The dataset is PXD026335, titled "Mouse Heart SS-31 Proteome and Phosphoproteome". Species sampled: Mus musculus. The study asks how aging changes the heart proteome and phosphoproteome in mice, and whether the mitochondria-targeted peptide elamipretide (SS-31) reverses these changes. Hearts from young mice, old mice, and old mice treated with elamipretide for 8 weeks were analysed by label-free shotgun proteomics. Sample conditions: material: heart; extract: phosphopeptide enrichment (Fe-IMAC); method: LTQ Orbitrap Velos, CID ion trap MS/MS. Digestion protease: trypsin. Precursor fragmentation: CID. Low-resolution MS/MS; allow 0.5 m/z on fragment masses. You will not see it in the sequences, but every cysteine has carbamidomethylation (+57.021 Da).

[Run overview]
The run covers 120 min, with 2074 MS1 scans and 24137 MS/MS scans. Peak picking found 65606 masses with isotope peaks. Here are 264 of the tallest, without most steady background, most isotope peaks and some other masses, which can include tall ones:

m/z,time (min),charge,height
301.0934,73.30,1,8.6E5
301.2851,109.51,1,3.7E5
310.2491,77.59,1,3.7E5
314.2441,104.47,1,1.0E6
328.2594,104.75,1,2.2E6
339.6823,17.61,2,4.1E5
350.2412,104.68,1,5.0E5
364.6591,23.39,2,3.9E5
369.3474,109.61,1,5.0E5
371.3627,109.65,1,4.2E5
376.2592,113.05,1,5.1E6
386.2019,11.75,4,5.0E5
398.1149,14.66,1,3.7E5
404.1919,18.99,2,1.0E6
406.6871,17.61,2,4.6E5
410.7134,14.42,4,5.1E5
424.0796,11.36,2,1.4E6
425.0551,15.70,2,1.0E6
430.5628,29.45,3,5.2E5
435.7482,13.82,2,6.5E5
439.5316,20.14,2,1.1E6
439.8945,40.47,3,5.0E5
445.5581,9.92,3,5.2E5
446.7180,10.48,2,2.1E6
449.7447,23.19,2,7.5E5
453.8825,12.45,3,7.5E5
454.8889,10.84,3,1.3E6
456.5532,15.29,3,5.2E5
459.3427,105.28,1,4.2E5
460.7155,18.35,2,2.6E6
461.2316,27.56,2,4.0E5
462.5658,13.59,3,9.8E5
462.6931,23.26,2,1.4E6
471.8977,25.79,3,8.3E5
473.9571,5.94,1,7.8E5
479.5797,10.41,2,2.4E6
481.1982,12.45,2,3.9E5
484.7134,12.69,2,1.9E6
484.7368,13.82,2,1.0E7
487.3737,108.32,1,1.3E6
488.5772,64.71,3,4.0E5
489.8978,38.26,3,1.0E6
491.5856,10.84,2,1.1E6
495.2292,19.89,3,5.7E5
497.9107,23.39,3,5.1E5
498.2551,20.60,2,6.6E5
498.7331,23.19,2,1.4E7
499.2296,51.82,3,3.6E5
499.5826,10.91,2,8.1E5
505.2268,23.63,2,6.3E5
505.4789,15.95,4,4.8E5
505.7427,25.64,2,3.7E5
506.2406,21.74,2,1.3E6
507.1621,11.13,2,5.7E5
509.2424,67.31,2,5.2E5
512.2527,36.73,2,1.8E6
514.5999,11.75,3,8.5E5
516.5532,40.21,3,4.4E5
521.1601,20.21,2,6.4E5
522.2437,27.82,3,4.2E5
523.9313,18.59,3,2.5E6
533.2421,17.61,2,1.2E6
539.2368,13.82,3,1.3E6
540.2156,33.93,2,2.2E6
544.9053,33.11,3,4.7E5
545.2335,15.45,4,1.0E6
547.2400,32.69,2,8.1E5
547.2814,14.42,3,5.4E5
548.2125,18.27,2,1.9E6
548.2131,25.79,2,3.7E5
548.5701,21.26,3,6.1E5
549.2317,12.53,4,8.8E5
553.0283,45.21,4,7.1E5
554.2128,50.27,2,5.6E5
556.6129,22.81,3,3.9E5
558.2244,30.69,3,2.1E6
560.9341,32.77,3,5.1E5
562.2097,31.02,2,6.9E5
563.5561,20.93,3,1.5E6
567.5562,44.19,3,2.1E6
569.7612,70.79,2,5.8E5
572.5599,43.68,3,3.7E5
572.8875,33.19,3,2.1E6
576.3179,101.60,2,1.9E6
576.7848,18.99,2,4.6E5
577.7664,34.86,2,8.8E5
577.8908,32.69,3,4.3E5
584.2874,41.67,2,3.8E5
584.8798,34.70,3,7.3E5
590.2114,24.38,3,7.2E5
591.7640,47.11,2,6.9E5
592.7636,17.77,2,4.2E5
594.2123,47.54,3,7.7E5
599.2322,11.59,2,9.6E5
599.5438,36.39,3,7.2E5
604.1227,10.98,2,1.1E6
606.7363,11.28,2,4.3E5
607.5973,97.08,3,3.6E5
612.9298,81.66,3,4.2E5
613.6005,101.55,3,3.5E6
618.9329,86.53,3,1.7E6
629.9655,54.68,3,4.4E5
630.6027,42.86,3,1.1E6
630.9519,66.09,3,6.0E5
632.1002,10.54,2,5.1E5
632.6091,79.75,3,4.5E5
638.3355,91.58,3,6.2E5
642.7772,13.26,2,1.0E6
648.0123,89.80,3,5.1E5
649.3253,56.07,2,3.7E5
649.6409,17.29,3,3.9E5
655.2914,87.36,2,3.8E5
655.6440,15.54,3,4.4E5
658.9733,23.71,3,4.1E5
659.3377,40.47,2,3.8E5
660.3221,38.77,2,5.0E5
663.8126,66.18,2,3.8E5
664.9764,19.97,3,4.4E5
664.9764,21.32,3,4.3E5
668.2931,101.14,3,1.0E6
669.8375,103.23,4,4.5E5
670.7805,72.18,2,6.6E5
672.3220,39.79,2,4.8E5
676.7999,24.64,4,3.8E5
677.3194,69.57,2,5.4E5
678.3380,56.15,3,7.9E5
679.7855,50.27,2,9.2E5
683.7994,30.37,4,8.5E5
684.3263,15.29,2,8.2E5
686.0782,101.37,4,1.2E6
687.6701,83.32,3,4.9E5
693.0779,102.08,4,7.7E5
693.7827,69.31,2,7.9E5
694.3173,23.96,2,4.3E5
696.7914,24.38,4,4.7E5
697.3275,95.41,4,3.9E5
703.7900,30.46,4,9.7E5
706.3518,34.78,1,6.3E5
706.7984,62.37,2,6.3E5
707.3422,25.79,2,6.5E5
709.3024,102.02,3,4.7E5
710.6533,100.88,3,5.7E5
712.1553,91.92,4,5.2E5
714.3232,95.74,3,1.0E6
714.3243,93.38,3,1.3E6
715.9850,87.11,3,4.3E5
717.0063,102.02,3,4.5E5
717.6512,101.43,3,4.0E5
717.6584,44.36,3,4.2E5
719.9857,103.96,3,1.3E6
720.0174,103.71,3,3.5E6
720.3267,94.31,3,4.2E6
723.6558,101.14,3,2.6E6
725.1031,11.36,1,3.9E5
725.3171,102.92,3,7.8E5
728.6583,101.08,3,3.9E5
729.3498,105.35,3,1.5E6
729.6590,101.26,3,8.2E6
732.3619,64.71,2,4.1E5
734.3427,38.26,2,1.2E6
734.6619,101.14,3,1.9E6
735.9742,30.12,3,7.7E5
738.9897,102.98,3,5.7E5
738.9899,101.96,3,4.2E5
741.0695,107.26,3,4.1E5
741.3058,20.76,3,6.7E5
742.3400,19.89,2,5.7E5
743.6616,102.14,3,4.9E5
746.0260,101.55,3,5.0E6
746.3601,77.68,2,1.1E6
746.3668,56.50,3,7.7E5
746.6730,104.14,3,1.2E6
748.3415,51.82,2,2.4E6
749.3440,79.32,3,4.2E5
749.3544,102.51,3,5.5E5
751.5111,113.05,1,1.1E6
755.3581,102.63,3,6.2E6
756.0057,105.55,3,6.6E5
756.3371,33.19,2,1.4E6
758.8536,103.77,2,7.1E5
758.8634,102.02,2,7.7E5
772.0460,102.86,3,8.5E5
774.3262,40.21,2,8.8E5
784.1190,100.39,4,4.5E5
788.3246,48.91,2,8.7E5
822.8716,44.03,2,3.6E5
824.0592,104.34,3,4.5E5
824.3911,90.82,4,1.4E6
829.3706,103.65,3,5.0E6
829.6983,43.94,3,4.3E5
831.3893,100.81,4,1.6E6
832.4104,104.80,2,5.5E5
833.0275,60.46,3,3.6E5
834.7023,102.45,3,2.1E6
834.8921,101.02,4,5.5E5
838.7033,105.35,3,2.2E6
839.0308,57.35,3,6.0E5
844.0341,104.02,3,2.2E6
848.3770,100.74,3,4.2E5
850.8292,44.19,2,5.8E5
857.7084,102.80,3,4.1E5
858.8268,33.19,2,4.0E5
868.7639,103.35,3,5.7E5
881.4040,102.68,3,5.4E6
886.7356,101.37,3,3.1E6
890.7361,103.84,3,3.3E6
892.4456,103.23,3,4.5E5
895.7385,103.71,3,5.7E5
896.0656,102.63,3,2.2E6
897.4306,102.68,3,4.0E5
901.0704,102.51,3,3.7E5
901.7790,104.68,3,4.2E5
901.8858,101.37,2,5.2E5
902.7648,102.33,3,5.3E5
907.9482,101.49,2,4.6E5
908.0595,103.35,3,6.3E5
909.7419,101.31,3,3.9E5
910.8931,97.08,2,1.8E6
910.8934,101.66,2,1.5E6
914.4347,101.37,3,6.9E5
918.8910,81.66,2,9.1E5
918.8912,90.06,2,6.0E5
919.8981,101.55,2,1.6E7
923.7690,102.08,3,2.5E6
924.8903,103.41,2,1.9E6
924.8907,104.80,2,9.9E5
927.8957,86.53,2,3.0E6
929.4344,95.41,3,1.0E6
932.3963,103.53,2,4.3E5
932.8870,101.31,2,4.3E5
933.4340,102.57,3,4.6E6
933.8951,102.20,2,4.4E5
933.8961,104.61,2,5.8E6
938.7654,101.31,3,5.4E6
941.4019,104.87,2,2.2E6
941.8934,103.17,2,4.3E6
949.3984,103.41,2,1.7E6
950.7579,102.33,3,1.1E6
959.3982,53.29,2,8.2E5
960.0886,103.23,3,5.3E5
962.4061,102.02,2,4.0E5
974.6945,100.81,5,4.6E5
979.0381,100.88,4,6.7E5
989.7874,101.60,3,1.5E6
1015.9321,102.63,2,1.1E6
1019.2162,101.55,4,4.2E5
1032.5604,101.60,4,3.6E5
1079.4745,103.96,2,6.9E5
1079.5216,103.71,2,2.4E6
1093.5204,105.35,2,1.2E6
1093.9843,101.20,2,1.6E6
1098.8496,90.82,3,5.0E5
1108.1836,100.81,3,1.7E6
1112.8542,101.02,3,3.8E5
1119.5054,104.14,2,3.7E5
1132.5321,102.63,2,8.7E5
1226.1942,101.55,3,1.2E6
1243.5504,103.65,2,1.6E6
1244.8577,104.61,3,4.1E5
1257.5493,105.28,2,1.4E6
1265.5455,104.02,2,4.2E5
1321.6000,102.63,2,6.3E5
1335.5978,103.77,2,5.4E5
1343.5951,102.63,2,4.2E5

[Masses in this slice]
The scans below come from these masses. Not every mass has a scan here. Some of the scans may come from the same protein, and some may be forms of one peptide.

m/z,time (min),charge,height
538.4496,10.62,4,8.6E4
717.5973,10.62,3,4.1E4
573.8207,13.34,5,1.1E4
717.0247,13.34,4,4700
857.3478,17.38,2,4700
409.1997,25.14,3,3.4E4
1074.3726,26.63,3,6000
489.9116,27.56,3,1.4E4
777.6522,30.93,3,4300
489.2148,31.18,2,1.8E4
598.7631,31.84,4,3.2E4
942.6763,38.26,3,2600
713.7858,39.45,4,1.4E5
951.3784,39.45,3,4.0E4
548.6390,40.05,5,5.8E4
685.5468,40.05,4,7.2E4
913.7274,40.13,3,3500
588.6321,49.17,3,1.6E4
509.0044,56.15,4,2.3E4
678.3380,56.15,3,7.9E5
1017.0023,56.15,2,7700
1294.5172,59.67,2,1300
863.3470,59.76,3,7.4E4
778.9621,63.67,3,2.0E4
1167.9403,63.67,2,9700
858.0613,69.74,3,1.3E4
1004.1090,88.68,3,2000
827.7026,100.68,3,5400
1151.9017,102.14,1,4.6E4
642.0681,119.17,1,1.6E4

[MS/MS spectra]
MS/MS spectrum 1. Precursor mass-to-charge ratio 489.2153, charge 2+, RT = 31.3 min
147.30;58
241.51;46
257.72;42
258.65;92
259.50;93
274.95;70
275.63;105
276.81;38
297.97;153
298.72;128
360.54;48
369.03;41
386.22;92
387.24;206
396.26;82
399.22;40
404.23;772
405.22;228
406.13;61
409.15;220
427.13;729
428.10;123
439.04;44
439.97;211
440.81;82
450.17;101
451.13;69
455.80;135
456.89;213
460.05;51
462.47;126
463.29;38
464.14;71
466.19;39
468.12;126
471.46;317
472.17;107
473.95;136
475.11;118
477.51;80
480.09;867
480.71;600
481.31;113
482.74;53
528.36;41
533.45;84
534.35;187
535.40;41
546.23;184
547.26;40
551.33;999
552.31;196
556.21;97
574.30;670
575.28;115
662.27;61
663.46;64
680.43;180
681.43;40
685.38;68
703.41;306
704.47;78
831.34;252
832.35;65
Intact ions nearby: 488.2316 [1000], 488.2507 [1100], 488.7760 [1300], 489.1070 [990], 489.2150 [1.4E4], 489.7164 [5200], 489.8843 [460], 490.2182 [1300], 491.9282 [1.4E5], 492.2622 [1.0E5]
Marked peaks: 147.30 is y1 | 297.97 is b3 | 386.22 is y3-H2O | 387.24 is y3-NH3 | 399.22 is a4 | 404.23 is y3 | 405.22 is y3 isotope | 409.15 is b4-H2O | 427.13 is b4 | 428.10 is b4 isotope | 480.09 is p-H2O++ | 534.35 is y4-NH3 | 535.40 is y4-NH3 isotope | 551.33 is y4 | 552.31 is y4 isotope | 556.21 is b5-H2O | 574.30 is b5 | 575.28 is b5 isotope | 662.27 is y5-H2O | 663.46 is y5-NH3 | 680.43 is y5 | 681.43 is y5 isotope | 685.38 is b6-H2O | 703.41 is b6 | 704.47 is b6 isotope | 831.34 is b7 | 832.35 is b7 isotope
Match: [-17.0265]-QGEEFEQK (prob. 0.95)
Protein: Adenylate kinase isoenzyme 1 (Ak1, Q9R0Y5)

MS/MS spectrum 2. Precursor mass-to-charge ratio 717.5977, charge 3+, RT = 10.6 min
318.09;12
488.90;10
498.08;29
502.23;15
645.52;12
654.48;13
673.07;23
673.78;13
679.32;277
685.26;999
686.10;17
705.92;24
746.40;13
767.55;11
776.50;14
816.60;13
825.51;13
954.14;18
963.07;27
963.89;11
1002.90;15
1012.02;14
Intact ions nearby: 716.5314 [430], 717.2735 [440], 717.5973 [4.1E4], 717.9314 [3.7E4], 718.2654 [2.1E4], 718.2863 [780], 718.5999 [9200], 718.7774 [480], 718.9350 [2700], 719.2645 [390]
Marked peaks: 685.26 is p-H3PO4+++ | 963.07 is y16-H3PO4++
Match: KEEDEDES[+79.9663]DEDDHHVSR (prob. 0.70); else KEEDEDESDEDDHHVS[+79.9663]R (prob. 0.20)
Same sequence; the site is what is uncertain.
Protein: Histidine rich calcium binding protein (Hrc, G5E8J6)

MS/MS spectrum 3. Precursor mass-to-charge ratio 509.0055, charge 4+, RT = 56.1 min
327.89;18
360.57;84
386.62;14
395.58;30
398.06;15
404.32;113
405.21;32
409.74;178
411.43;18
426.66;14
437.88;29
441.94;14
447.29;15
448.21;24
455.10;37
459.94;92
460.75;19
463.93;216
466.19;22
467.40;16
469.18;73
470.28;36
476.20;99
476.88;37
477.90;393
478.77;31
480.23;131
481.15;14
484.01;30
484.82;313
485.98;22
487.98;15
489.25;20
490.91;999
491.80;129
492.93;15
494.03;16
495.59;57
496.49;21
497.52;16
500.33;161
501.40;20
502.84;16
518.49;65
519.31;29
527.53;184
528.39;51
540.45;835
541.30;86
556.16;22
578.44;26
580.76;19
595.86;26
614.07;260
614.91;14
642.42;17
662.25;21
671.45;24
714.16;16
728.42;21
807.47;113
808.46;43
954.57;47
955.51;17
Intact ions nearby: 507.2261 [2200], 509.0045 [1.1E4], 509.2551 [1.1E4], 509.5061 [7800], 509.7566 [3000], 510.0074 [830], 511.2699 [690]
Marked peaks: 360.57 is y9+++ | 404.32 is b7++ | 409.74 is y10+++ | 477.90 is b8++ | 484.82 is p-H3PO4++++ | 490.91 is y8++ | 527.53 is b9++ | 540.45 is y9++ | 578.44 is b5 | 614.07 is y10++ | 671.45 is y11++ | 728.42 is y12++ | 807.47 is b7 | 808.46 is b7 isotope | 954.57 is b8 | 955.51 is b8 isotope
Match: LHVVENDFVGRQS[+79.9663]PVTR (prob. 0.80); else LHVVENDFVGRQSPVT[+79.9663]R (prob. 0.05)
Same sequence; the site is what is uncertain.
Protein: Plakophilin-2 (Pkp2, Q9CQ73)

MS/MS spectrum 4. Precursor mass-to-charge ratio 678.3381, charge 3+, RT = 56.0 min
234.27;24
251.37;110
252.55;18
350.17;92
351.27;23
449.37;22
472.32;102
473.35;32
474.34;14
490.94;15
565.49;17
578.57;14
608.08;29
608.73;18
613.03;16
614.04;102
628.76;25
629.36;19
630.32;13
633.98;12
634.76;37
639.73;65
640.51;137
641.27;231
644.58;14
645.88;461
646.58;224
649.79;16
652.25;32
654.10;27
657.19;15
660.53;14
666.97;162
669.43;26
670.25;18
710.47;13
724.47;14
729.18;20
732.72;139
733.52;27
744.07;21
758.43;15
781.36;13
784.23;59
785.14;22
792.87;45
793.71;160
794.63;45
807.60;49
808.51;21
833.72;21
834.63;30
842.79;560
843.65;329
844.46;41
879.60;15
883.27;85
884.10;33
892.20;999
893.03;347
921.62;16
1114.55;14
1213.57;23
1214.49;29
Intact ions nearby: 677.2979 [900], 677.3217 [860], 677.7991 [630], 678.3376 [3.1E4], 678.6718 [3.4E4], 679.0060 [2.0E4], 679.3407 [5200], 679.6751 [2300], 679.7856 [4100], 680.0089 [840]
Marked peaks: 251.37 is b2 | 350.17 is b3 | 351.27 is b3 isotope | 449.37 is b4 | 472.32 is y4 | 473.35 is y4 isotope | 614.04 is y10++ | 645.88 is p-H3PO4+++ | 669.43 is y6-H3PO4 | 732.72 is b13-H3PO4++ | 744.07 is y13-H3PO4++ | 807.60 is b7 | 808.51 is b7 isotope | 833.72 is y14-H2O++ | 842.79 is y14++ | 883.27 is y15-H2O++ | 892.20 is y15++
Match: LHVVENDFVGRQS[+79.9663]PVTR (prob. 0.99)
Protein: Plakophilin-2 (Pkp2, Q9CQ73)

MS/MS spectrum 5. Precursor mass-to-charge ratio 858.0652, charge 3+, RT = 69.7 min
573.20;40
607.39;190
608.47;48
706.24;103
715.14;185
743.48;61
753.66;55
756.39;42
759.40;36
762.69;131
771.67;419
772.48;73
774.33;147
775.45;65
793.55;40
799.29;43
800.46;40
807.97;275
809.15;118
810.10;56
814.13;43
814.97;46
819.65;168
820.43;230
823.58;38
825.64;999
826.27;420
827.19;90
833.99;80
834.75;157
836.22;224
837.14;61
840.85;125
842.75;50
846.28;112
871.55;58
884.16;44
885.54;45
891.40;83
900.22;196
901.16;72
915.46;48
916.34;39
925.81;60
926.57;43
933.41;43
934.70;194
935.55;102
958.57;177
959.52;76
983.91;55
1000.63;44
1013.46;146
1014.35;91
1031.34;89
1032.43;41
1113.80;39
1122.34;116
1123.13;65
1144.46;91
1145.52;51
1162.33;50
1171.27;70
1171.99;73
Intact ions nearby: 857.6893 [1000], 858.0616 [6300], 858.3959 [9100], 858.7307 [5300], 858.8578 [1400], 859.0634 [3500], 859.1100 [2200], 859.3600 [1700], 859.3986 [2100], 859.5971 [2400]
Marked peaks: 607.39 is y5 or b12++ | 715.14 is b14++ | 743.48 is b7 | 762.69 is b15-H2O++ | 771.67 is b15++ | 774.33 is y6 | 775.45 is y6 isotope | 807.97 is y14++ | 825.64 is p-H3PO4+++ | 836.22 is b16++ | 871.55 is b8 | 900.22 is b17++ | 915.46 is y16++ | 933.41 is y8-H3PO4 | 934.70 is b18-H3PO4++ | 958.57 is b9 | 959.52 is b9 isotope | 1000.63 is y18++ | 1013.46 is y8-H2O | 1014.35 is y8-H2O isotope | 1031.34 is y8 | 1032.43 is y8 isotope | 1122.34 is b21-H3PO4++ or y20++ | 1144.46 is y9 | 1145.52 is y9 isotope | 1171.27 is b21++
Match: TARPFGIQSPGTSQIEQS[+79.9663]PMM[+15.9949]GR (prob. 0.50); else TARPFGIQSPGTSQIEQS[+79.9663]PM[+15.9949]MGR (prob. 0.45)
Same sequence; the site is what is uncertain.
Protein: Synaptopodin (Synpo, Q8CC35)

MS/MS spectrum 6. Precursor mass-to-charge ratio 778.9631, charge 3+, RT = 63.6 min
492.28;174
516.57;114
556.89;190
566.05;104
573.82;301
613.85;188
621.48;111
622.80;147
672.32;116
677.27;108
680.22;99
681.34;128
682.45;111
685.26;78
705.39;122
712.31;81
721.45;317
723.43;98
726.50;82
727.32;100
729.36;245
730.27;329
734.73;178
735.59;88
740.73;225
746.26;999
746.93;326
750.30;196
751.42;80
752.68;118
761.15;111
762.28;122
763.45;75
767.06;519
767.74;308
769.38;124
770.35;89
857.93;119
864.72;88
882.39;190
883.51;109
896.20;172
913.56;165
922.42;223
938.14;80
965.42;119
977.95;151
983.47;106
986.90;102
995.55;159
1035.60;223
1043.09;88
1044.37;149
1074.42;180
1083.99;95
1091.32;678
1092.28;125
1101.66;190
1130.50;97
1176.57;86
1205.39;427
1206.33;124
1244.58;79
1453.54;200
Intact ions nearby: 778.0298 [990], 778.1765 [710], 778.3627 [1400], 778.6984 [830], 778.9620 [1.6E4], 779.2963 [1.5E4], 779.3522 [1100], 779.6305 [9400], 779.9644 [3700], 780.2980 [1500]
Marked peaks: 492.28 is b8++ or y4 | 556.89 is b9-H2O++ | 566.05 is b9++ | 573.82 is b10-H3PO4++ | 613.85 is b10-H2O++ | 746.26 is p-H3PO4+++ | 750.30 is y6 | 751.42 is y6 isotope | 857.93 is b14++ | 882.39 is b7 | 883.51 is b7 isotope | 913.56 is b15-H2O++ | 922.42 is b15++ | 938.14 is b16-H3PO4++ | 965.42 is b8-H2O | 977.95 is b16-H2O++ | 983.47 is b8 | 986.90 is b16++ | 995.55 is b17-H3PO4++ | 1035.60 is b17-H2O++ | 1044.37 is b17++ | 1091.32 is y9 | 1092.28 is y9 isotope | 1101.66 is b18++ | 1130.50 is b9 | 1205.39 is y10 | 1206.33 is y10 isotope | 1244.58 is b10 | 1453.54 is y12
Match: RVS[+79.9663]VCAETFNPDEEEEDND (prob. 0.98)
Protein: cAMP-dependent protein kinase type II-alpha regulatory subunit (Prkar2a, P12367)

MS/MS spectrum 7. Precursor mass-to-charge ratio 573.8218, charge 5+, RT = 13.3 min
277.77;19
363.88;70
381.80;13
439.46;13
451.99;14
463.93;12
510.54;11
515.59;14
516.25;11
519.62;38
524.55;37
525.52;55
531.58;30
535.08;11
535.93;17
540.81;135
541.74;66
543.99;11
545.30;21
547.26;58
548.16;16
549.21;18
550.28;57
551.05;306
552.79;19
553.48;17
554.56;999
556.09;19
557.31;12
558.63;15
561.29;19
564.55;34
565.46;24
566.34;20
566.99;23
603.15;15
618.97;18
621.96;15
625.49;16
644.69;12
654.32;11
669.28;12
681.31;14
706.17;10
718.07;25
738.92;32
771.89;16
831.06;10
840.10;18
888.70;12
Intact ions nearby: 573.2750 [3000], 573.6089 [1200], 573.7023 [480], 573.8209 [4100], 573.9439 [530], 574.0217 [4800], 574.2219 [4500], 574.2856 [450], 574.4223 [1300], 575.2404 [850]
Marked peaks: 545.30 is y9++ | 554.56 is p-H3PO4^5 | 718.07 is b12-H3PO4++
Match: DHEHKDDEDDS[+79.9663]EEDYHHVPSHGR (prob. 0.90)
Protein: Histidine rich calcium binding protein (Hrc, G5E8J6)

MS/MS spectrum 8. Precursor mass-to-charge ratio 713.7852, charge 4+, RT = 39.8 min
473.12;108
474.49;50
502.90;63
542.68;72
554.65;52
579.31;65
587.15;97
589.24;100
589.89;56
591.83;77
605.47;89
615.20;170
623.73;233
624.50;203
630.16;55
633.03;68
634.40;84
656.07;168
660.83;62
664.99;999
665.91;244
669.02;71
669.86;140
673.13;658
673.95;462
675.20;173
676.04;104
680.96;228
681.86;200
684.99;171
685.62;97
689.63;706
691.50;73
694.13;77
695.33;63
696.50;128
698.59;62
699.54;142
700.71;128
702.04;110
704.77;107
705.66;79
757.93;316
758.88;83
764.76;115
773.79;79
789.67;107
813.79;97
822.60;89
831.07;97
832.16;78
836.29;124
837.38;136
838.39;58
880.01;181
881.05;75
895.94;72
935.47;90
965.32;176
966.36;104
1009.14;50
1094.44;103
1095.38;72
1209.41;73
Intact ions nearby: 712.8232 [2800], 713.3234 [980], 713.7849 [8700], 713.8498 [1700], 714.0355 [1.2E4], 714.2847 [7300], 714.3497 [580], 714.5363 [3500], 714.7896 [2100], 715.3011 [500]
Marked peaks: 587.15 is y14+++ | 589.24 is y9++ | 605.47 is b10++ | 660.83 is b11-H2O++ | 669.86 is b11++ | 673.13 is y16+++ or y10++ | 689.63 is p-H3PO4++++ | 757.93 is y12++ | 789.67 is b14-H3PO4++ or b19+++ | 822.60 is y13++ | 831.07 is y14-H3PO4++ | 836.29 is b7 | 880.01 is y14++ or b15-H2O++ | 965.32 is b8 | 966.36 is b8 isotope | 1009.14 is y16++ | 1094.44 is b9 | 1095.38 is b9 isotope | 1209.41 is b10
Match: [-17.0265]-QSHQNEEEEDEAVS[+79.9663]TEHWHQSPR (prob. 0.80); else [-17.0265]-QSHQNEEEEDEAVSTEHWHQS[+79.9663]PR (prob. 0.10); else [-17.0265]-QSHQNEEEEDEAVST[+79.9663]EHWHQSPR (prob. 0.10)
Same sequence; the site is what is uncertain.
Protein: Histidine rich calcium binding protein (Hrc, G5E8J6)

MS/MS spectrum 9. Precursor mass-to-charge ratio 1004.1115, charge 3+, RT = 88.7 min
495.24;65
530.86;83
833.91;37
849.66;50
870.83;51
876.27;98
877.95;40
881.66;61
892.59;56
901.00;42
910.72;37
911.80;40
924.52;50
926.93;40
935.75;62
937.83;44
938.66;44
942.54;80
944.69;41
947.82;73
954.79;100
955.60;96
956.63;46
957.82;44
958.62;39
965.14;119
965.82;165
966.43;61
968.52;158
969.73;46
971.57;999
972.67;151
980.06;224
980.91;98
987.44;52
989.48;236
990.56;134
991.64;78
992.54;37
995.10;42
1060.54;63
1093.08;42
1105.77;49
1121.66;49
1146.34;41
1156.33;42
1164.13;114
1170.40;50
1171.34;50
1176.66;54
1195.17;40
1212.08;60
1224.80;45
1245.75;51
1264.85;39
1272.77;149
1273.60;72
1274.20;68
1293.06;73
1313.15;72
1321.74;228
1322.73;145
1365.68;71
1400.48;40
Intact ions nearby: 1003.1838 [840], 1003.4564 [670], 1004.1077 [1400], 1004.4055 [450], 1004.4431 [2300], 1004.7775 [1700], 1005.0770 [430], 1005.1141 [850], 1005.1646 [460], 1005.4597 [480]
Marked peaks: 530.86 is y10++ | 833.91 is b17-H3PO4++ | 892.59 is y8 | 926.93 is b19-H3PO4++ | 971.57 is p-H3PO4+++ | 989.48 is y9 | 990.56 is y9 isotope | 1060.54 is y10 | 1121.66 is b12-H3PO4 | 1195.17 is y22++ | 1272.77 is b26-H3PO4++ or y25-H3PO4++ | 1321.74 is y25++ or b26++
Match: APLSPGVTTTLT[+79.9663]DDEDAADAPGTFSMGHR (prob. 0.35); else APLSPGVT[+79.9663]TTLTDDEDAADAPGTFSMGHR (prob. 0.25); else APLSPGVTT[+79.9663]TLTDDEDAADAPGTFSMGHR (prob. 0.10); else APLSPGVTTT[+79.9663]LTDDEDAADAPGTFSMGHR (prob. 0.10)
Same sequence; the site is what is uncertain.
Protein: Coiled-coil domain-containing protein 9B (Ccdc9b, A3KGF9)

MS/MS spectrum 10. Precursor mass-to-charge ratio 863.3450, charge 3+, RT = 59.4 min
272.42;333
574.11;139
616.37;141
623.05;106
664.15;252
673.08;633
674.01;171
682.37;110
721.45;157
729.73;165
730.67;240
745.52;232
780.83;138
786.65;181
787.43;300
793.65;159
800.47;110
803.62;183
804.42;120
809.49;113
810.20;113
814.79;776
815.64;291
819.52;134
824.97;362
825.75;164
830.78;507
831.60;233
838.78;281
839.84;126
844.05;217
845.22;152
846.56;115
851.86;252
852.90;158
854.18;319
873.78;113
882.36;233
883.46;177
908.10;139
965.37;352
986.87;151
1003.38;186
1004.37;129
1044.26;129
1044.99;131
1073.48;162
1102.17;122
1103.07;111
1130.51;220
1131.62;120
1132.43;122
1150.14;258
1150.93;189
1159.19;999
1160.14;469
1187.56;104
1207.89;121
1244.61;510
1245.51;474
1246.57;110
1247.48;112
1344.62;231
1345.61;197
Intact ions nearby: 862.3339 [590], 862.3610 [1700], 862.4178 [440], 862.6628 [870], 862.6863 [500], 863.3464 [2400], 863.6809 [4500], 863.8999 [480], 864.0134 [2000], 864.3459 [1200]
Against scan 6, the neutral mass is about 253.15 Da heavier. The peaks in common include that scan's b7, b9, b10 and b16++. Moved by the same mass: that scan's y6 to 1003.38 (y8 here), y9 to 1344.62 (y11 here).
Marked peaks: 272.42 is y2 | 574.11 is b10-H3PO4++ | 616.37 is y5 | 623.05 is b10++ | 673.08 is y11++ | 682.37 is b5 | 729.73 is y12++ | 745.52 is y6 | 793.65 is b13++ | 803.62 is y13++ | 830.78 is p-H3PO4+++ | 854.18 is y14++ | 873.78 is b15-H3PO4++ | 882.36 is b7 | 986.87 is b16++ | 1003.38 is y8 | 1004.37 is y8 isotope | 1130.51 is b9 | 1131.62 is b9 isotope | 1132.43 is y9 | 1150.14 is b19-H2O++ | 1159.19 is b19++ | 1207.89 is b20++ or y20-H2O++ | 1244.61 is b10 | 1245.51 is b10 isotope | 1247.48 is y10 | 1344.62 is y11 | 1345.61 is y11 isotope
Match: RVS[+79.9663]VCAETFNPDEEEEDNDPR (prob. 0.99)
Protein: cAMP-dependent protein kinase type II-alpha regulatory subunit (Prkar2a, P12367)

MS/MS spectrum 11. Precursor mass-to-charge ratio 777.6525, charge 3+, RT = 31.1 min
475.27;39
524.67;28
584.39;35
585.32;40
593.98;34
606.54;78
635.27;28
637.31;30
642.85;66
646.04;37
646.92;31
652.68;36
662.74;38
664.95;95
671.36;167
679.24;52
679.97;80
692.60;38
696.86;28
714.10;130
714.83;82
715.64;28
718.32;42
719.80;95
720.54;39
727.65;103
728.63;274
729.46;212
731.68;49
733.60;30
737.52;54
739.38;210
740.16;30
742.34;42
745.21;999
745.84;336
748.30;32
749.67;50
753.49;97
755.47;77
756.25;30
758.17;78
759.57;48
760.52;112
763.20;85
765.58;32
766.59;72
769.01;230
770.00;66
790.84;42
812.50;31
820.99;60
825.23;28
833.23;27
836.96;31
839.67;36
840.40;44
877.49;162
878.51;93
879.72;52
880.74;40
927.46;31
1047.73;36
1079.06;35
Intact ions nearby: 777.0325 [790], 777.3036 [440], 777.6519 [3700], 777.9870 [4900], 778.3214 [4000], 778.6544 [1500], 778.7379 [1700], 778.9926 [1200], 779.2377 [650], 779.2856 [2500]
Marked peaks: 475.27 is y3 | 671.36 is b11++ | 727.65 is b12++ | 728.63 is b13-H3PO4++ | 745.21 is p-H3PO4+++ | 877.49 is y7 | 878.51 is y7 isotope
Match: [-17.0265]-QRS[+79.9663]HSHEDEDGIVSSEYHR (prob. 0.55); else [-17.0265]-QRSHS[+79.9663]HEDEDGIVSSEYHR (prob. 0.45)
Same sequence; the site is what is uncertain.
Protein: Histidine rich calcium binding protein (Hrc, G5E8J6)

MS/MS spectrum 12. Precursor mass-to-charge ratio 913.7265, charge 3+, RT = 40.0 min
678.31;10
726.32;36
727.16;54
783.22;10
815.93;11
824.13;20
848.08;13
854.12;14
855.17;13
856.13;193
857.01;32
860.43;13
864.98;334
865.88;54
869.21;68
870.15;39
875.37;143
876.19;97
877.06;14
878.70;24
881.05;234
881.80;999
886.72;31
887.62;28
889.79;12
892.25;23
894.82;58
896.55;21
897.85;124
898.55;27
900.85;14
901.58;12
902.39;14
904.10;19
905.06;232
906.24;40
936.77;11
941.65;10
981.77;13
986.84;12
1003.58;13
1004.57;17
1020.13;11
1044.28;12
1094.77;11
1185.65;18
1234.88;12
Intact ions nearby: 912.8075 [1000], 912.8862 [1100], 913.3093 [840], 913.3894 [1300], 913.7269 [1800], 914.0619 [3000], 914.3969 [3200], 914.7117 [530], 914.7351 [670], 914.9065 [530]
Marked peaks: 726.32 is b12++ | 824.13 is y14++ | 856.13 is b22+++ | 869.21 is b15++
Match: [-17.0265]-QLHGHREHDNEDLGDS[+79.9663]AENHLPR (prob. 0.90)
Protein: Histidine rich calcium binding protein (Hrc, G5E8J6)

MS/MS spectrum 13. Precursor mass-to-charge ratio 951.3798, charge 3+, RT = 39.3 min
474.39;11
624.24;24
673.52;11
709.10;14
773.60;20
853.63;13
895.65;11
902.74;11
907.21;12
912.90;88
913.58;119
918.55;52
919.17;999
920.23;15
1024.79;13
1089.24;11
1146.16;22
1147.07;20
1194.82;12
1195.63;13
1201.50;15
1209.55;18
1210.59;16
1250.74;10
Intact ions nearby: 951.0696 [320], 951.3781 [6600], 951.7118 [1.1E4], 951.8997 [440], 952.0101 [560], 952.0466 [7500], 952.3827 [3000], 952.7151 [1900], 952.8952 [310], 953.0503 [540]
Marked peaks: 624.24 is y5 | 919.17 is p-H3PO4+++ | 1146.16 is y19-H3PO4++
Match: [-17.0265]-QSHQNEEEEDEAVS[+79.9663]TEHWHQSPR (prob. 0.50); else [-17.0265]-QSHQNEEEEDEAVSTEHWHQS[+79.9663]PR (prob. 0.25); else [-17.0265]-QSHQNEEEEDEAVST[+79.9663]EHWHQSPR (prob. 0.15)
Same sequence; the site is what is uncertain.
Protein: Histidine rich calcium binding protein (Hrc, G5E8J6)

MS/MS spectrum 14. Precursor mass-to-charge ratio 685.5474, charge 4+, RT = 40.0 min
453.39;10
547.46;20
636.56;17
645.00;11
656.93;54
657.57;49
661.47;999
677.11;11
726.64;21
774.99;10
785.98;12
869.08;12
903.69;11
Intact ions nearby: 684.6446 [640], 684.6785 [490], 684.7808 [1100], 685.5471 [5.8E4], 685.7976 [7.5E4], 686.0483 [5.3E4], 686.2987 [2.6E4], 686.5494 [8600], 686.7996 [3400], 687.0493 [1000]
Marked peaks: 547.46 is b9++ | 661.47 is p-H3PO4++++ | 726.64 is b12++
Match: [-17.0265]-QLHGHREHDNEDLGDS[+79.9663]AENHLPR (prob. 0.90)
Protein: Histidine rich calcium binding protein (Hrc, G5E8J6)

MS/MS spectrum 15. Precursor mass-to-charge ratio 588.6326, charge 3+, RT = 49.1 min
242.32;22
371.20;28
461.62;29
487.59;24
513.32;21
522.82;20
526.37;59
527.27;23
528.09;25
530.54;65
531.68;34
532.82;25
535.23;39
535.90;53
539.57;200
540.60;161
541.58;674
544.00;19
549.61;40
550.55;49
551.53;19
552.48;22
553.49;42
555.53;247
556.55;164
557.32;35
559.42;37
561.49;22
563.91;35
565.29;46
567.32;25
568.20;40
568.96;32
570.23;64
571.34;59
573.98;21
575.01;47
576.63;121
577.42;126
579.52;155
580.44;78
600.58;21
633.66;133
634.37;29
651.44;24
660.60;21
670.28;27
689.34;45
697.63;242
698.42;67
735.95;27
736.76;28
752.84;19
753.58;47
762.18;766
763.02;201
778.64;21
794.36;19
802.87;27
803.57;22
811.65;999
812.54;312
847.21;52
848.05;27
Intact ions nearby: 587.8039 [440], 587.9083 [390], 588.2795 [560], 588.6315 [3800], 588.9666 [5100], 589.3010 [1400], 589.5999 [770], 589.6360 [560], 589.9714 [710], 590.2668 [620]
Marked peaks: 371.20 is b4 | 541.58 is y13+++ or b10-H2O++ | 576.63 is y9++ | 633.66 is y10++ | 697.63 is y11++ | 762.18 is y12++ | 811.65 is y13++
Match: AAVEQLTEEQKNEFK (prob. 0.95)
Protein: Troponin C, slow skeletal and cardiac muscles (Tnnc1, P19123)

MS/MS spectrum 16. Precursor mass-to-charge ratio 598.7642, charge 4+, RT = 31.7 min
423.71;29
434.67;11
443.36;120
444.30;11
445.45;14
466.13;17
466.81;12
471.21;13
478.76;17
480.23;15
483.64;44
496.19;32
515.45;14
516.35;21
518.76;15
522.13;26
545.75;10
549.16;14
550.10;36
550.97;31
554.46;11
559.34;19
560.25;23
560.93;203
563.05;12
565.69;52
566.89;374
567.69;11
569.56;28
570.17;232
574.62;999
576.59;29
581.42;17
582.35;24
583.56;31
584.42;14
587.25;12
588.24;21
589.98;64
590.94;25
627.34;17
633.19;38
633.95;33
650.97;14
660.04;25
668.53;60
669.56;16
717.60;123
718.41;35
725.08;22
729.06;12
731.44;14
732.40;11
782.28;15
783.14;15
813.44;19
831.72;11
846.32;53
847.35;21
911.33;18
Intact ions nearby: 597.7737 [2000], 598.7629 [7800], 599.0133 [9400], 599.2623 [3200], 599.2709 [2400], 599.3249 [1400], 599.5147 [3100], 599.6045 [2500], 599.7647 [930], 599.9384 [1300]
Marked peaks: 496.19 is y4 | 560.93 is b15-NH3+++ or b15-H2O+++ | 566.89 is b15+++ | 574.62 is p-H3PO4++++ | 717.60 is y12++ | 846.32 is b8 | 847.35 is b8 isotope
Match: ASRGDDEDIS[+79.9663]TEFGHKAPSHR (prob. 0.80); else ASRGDDEDIST[+79.9663]EFGHKAPSHR (prob. 0.20)
Same sequence; the site is what is uncertain.
Protein: Histidine rich calcium binding protein (Hrc, G5E8J6)

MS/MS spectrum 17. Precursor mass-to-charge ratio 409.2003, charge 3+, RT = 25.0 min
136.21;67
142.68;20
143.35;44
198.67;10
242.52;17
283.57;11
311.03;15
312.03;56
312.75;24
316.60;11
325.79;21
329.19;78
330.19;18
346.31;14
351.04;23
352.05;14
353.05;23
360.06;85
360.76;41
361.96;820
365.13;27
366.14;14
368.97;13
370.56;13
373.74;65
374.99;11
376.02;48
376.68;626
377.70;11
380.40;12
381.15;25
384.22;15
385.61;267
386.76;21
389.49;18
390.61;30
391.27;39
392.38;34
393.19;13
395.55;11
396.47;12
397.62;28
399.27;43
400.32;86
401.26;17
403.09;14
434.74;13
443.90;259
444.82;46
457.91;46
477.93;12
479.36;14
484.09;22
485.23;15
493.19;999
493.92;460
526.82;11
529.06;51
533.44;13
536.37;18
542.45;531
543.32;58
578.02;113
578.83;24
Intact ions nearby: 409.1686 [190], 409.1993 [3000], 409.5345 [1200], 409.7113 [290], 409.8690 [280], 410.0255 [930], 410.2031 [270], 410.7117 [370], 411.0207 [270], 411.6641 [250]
Marked peaks: 312.03 is y2 | 361.96 is y9+++ | 373.74 is y6++ | 376.68 is p-H3PO4+++ | 385.61 is y10+++ | 400.32 is y7-H2O++ | 443.90 is y8-H3PO4++ | 493.19 is y8++ or y9-H3PO4++ | 542.45 is y9++ | 578.02 is y10++
Match: AAVS[+79.9663]APLSHHR (prob. 0.35); else AAVSAPLS[+79.9663]HHR (prob. 0.25)
Same sequence; the site is what is uncertain.
Protein: Histidine rich calcium binding protein (Hrc, G5E8J6), if the peptide is right

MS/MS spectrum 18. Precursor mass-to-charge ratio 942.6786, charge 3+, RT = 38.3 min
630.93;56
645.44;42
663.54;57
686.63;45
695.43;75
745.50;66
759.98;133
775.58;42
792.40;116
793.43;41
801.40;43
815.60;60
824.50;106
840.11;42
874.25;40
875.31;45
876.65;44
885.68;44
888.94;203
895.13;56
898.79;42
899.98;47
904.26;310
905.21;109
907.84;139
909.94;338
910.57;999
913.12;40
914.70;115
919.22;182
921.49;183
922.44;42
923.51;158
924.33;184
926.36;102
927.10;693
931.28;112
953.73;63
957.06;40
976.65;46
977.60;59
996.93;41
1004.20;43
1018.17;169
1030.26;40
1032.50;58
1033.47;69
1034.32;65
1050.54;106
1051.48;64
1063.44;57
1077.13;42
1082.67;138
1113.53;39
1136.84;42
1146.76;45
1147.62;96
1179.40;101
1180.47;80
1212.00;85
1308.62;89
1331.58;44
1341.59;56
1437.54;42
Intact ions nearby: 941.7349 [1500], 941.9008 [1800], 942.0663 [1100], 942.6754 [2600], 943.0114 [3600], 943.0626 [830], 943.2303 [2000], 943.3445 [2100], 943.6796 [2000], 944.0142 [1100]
Marked peaks: 645.44 is y5-H2O | 695.43 is b11++ | 759.98 is b12++ | 792.40 is y6 | 793.43 is y6 isotope | 824.50 is b13++ | 888.94 is b14++ | 904.26 is b15-H3PO4++ or y14-H2O++ | 909.94 is p-H3PO4+++ | 913.12 is y14++ | 921.49 is y7 | 922.44 is y7 isotope | 1018.17 is b16++ | 1050.54 is y8 | 1051.48 is y8 isotope | 1082.67 is b17++ | 1113.53 is b9-H2O | 1308.62 is y10
Match: [-17.0265]-QAHS[+79.9663]EEEKEEEEEEEEEEEEEK (prob. 0.99)
Protein: Histidine rich calcium binding protein (Hrc, G5E8J6)

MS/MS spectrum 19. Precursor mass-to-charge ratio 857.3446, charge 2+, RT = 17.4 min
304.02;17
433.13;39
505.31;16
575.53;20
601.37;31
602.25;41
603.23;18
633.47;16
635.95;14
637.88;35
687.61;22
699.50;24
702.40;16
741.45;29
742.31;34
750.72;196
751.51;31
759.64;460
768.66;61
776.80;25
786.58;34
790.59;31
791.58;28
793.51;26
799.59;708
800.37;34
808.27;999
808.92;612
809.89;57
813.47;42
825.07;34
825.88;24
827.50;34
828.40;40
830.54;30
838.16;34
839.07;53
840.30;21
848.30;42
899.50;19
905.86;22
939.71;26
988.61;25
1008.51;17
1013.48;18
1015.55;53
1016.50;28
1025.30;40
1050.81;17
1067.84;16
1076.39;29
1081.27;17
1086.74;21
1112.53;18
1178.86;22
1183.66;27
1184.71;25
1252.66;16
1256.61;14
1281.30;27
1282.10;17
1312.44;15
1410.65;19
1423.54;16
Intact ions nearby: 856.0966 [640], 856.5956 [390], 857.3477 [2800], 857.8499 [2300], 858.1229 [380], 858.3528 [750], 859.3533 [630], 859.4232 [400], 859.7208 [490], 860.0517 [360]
Marked peaks: 433.13 is y3 | 601.37 is y5-H3PO4 | 637.88 is y10-H3PO4++ | 699.50 is y5 | 741.45 is b7-H2O | 742.31 is b7-NH3 | 750.72 is y11++ | 759.64 is b7 | 786.58 is y12++ | 808.27 is p-H3PO4++ | 827.50 is y6 | 1015.55 is b9 | 1016.50 is b9 isotope | 1183.66 is b11-H3PO4 | 1184.71 is b11-H3PO4 isotope | 1410.65 is b12
Match: AAAQYS[+79.9663]SQKS[+79.9663]VEER (prob. 0.40); else AAAQYSS[+79.9663]QKS[+79.9663]VEER (prob. 0.30); else AAAQY[+79.9663]SSQKS[+79.9663]VEER (prob. 0.20)
Same sequence; the site is what is uncertain.
Protein: Plakophilin-2 (Pkp2, Q9CQ73)

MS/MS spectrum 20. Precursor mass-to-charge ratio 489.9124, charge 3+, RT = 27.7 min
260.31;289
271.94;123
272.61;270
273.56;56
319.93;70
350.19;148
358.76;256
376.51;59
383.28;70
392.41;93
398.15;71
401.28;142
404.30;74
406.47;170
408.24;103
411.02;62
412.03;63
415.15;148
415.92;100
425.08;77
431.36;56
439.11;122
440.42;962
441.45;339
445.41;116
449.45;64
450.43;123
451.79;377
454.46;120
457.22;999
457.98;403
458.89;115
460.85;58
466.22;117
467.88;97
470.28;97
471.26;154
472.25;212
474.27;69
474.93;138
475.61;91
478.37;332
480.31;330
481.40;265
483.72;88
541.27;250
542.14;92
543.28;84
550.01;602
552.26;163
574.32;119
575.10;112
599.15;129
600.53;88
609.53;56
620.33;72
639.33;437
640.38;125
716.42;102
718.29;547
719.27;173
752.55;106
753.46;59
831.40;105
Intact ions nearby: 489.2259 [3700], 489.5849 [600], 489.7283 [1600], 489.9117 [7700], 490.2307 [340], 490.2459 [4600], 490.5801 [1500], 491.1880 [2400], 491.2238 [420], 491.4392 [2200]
Marked peaks: 358.76 is b6++ | 439.11 is y3 | 454.46 is y4-H3PO4 | 457.22 is p-H3PO4+++ | 541.27 is y5-H3PO4 | 542.14 is y5-H3PO4 isotope | 550.01 is b10-H3PO4++ | 552.26 is y4 | 599.15 is b10++ | 639.33 is y5 | 640.38 is y5 isotope | 716.42 is b6 | 752.55 is y6 | 753.46 is y6 isotope
Match: KKEQSDISIS[+79.9663]PR (prob. 0.95)
Protein: Arginine/serine-rich coiled-coil protein 2 (Rsrc2, S4R2L4)

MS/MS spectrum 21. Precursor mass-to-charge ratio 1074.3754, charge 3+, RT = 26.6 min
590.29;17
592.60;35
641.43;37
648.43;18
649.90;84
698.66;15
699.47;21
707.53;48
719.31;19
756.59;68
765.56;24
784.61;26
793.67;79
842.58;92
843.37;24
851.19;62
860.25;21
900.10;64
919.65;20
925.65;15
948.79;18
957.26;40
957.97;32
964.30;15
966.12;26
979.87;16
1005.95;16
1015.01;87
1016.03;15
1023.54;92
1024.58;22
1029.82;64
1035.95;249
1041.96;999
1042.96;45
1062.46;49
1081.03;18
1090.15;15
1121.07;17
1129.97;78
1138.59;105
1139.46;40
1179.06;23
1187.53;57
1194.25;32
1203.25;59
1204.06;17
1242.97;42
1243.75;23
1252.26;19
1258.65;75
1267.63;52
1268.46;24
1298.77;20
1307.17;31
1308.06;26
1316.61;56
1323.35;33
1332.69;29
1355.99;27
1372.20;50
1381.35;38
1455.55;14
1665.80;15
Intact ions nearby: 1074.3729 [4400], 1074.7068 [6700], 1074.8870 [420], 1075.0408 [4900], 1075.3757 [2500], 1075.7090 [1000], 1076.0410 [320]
Marked peaks: 641.43 is y10++ | 649.90 is y11-H3PO4++ | 707.53 is y12-H3PO4++ | 842.58 is y14++ | 900.10 is y15++ | 957.26 is y16++ | 966.12 is y17-H3PO4++ | 1015.01 is y17++ | 1023.54 is y18-H3PO4++ | 1041.96 is p-H3PO4+++ | 1129.97 is y19++ | 1138.59 is y20-H3PO4++ | 1187.53 is y20++ | 1267.63 is y22-H3PO4++ | 1298.77 is y11-H3PO4 | 1307.17 is b23-H3PO4++ | 1316.61 is y22++ | 1355.99 is b23++
Match: [-17.0265]-QGYEEEEDDDDDDGDDDS[+79.9663]TEHVHQAHR (prob. 0.70); else [-17.0265]-QGYEEEEDDDDDDGDDDST[+79.9663]EHVHQAHR (prob. 0.30)
Same sequence; the site is what is uncertain.
Protein: Histidine rich calcium binding protein (Hrc, G5E8J6)

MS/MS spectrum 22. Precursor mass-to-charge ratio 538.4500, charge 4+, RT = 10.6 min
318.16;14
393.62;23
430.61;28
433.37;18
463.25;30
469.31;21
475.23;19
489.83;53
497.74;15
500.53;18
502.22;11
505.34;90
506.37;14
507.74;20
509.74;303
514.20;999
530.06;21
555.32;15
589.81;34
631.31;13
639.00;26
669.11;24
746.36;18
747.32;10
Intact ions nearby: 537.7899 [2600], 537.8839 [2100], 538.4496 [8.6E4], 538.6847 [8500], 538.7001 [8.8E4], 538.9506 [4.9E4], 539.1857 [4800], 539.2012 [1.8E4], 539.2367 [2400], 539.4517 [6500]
Marked peaks: 469.31 is y11+++ | 507.74 is y12+++ | 514.20 is p-H3PO4++++ | 530.06 is b9-H3PO4++ | 589.81 is y10-H3PO4++ | 639.00 is y10++
Match: KEEDEDES[+79.9663]DEDDHHVSR (prob. 0.98)
Protein: Histidine rich calcium binding protein (Hrc, G5E8J6)

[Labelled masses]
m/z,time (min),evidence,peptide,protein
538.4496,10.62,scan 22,KEEDEDES[+79.9663]DEDDHHVSR,Hrc
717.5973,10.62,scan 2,KEEDEDES[+79.9663]DEDDHHVSR (site uncertain),Hrc
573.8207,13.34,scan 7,DHEHKDDEDDS[+79.9663]EEDYHHVPSHGR,Hrc
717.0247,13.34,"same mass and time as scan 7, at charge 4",DHEHKDDEDDS[+79.9663]EEDYHHVPSHGR,Hrc
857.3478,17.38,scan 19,AAAQYS[+79.9663]SQKS[+79.9663]VEER (site uncertain),Pkp2
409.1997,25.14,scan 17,AAVS[+79.9663]APLSHHR (only a guess),"Hrc, if the peptide is right"
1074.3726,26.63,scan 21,[-17.0265]-QGYEEEEDDDDDDGDDDS[+79.9663]TEHVHQAHR (site uncertain),Hrc
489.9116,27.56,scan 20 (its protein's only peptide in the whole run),KKEQSDISIS[+79.9663]PR,Rsrc2 (rests on one peptide)
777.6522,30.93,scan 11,[-17.0265]-QRS[+79.9663]HSHEDEDGIVSSEYHR (site uncertain),Hrc
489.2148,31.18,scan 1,[-17.0265]-QGEEFEQK,Ak1
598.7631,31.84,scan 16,ASRGDDEDIS[+79.9663]TEFGHKAPSHR (site uncertain),Hrc
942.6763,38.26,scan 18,[-17.0265]-QAHS[+79.9663]EEEKEEEEEEEEEEEEEK,Hrc
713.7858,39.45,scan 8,[-17.0265]-QSHQNEEEEDEAVS[+79.9663]TEHWHQSPR (site uncertain),Hrc
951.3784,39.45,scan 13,[-17.0265]-QSHQNEEEEDEAVS[+79.9663]TEHWHQSPR (site uncertain),Hrc
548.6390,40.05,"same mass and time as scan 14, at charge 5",[-17.0265]-QLHGHREHDNEDLGDS[+79.9663]AENHLPR,Hrc
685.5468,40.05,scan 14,[-17.0265]-QLHGHREHDNEDLGDS[+79.9663]AENHLPR,Hrc
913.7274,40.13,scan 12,[-17.0265]-QLHGHREHDNEDLGDS[+79.9663]AENHLPR,Hrc
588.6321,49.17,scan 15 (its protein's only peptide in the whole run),AAVEQLTEEQKNEFK,Tnnc1 (rests on one peptide)
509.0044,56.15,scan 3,LHVVENDFVGRQS[+79.9663]PVTR (site uncertain),Pkp2
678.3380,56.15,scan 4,LHVVENDFVGRQS[+79.9663]PVTR,Pkp2
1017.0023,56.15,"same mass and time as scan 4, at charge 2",LHVVENDFVGRQS[+79.9663]PVTR,Pkp2
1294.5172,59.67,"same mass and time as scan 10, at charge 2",RVS[+79.9663]VCAETFNPDEEEEDNDPR,Prkar2a
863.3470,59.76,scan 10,RVS[+79.9663]VCAETFNPDEEEEDNDPR,Prkar2a
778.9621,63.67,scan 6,RVS[+79.9663]VCAETFNPDEEEEDND,Prkar2a
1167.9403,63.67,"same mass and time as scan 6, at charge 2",RVS[+79.9663]VCAETFNPDEEEEDND,Prkar2a
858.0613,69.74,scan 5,TARPFGIQSPGTSQIEQS[+79.9663]PMM[+15.9949]GR (site uncertain),Synpo
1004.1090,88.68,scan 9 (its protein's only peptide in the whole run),APLSPGVTTTLT[+79.9663]DDEDAADAPGTFSMGHR (site uncertain),Ccdc9b (rests on one peptide)
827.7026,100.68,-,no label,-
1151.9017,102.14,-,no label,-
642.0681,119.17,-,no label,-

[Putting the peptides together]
- Scans 2, 7, 8, 11, 12, 13, 14, 16, 18, 21 and 22: 8 peptides of Histidine rich calcium binding protein (Hrc, G5E8J6). These scans cover residues 114-155, 317-333, 337-363, 366-411, 465-485 and 539-560 of its 738 residues. Scan 17 may belong here too.
- Scans 3, 4 and 19: 2 peptides of Plakophilin-2 (Pkp2, Q9CQ73). These scans cover residues 90-106 and 126-139 of its 795 residues.
- Scans 6 and 10: 2 peptides of cAMP-dependent protein kinase type II-alpha regulatory subunit (Prkar2a, P12367). These scans cover residues 94-114 of its 401 residues.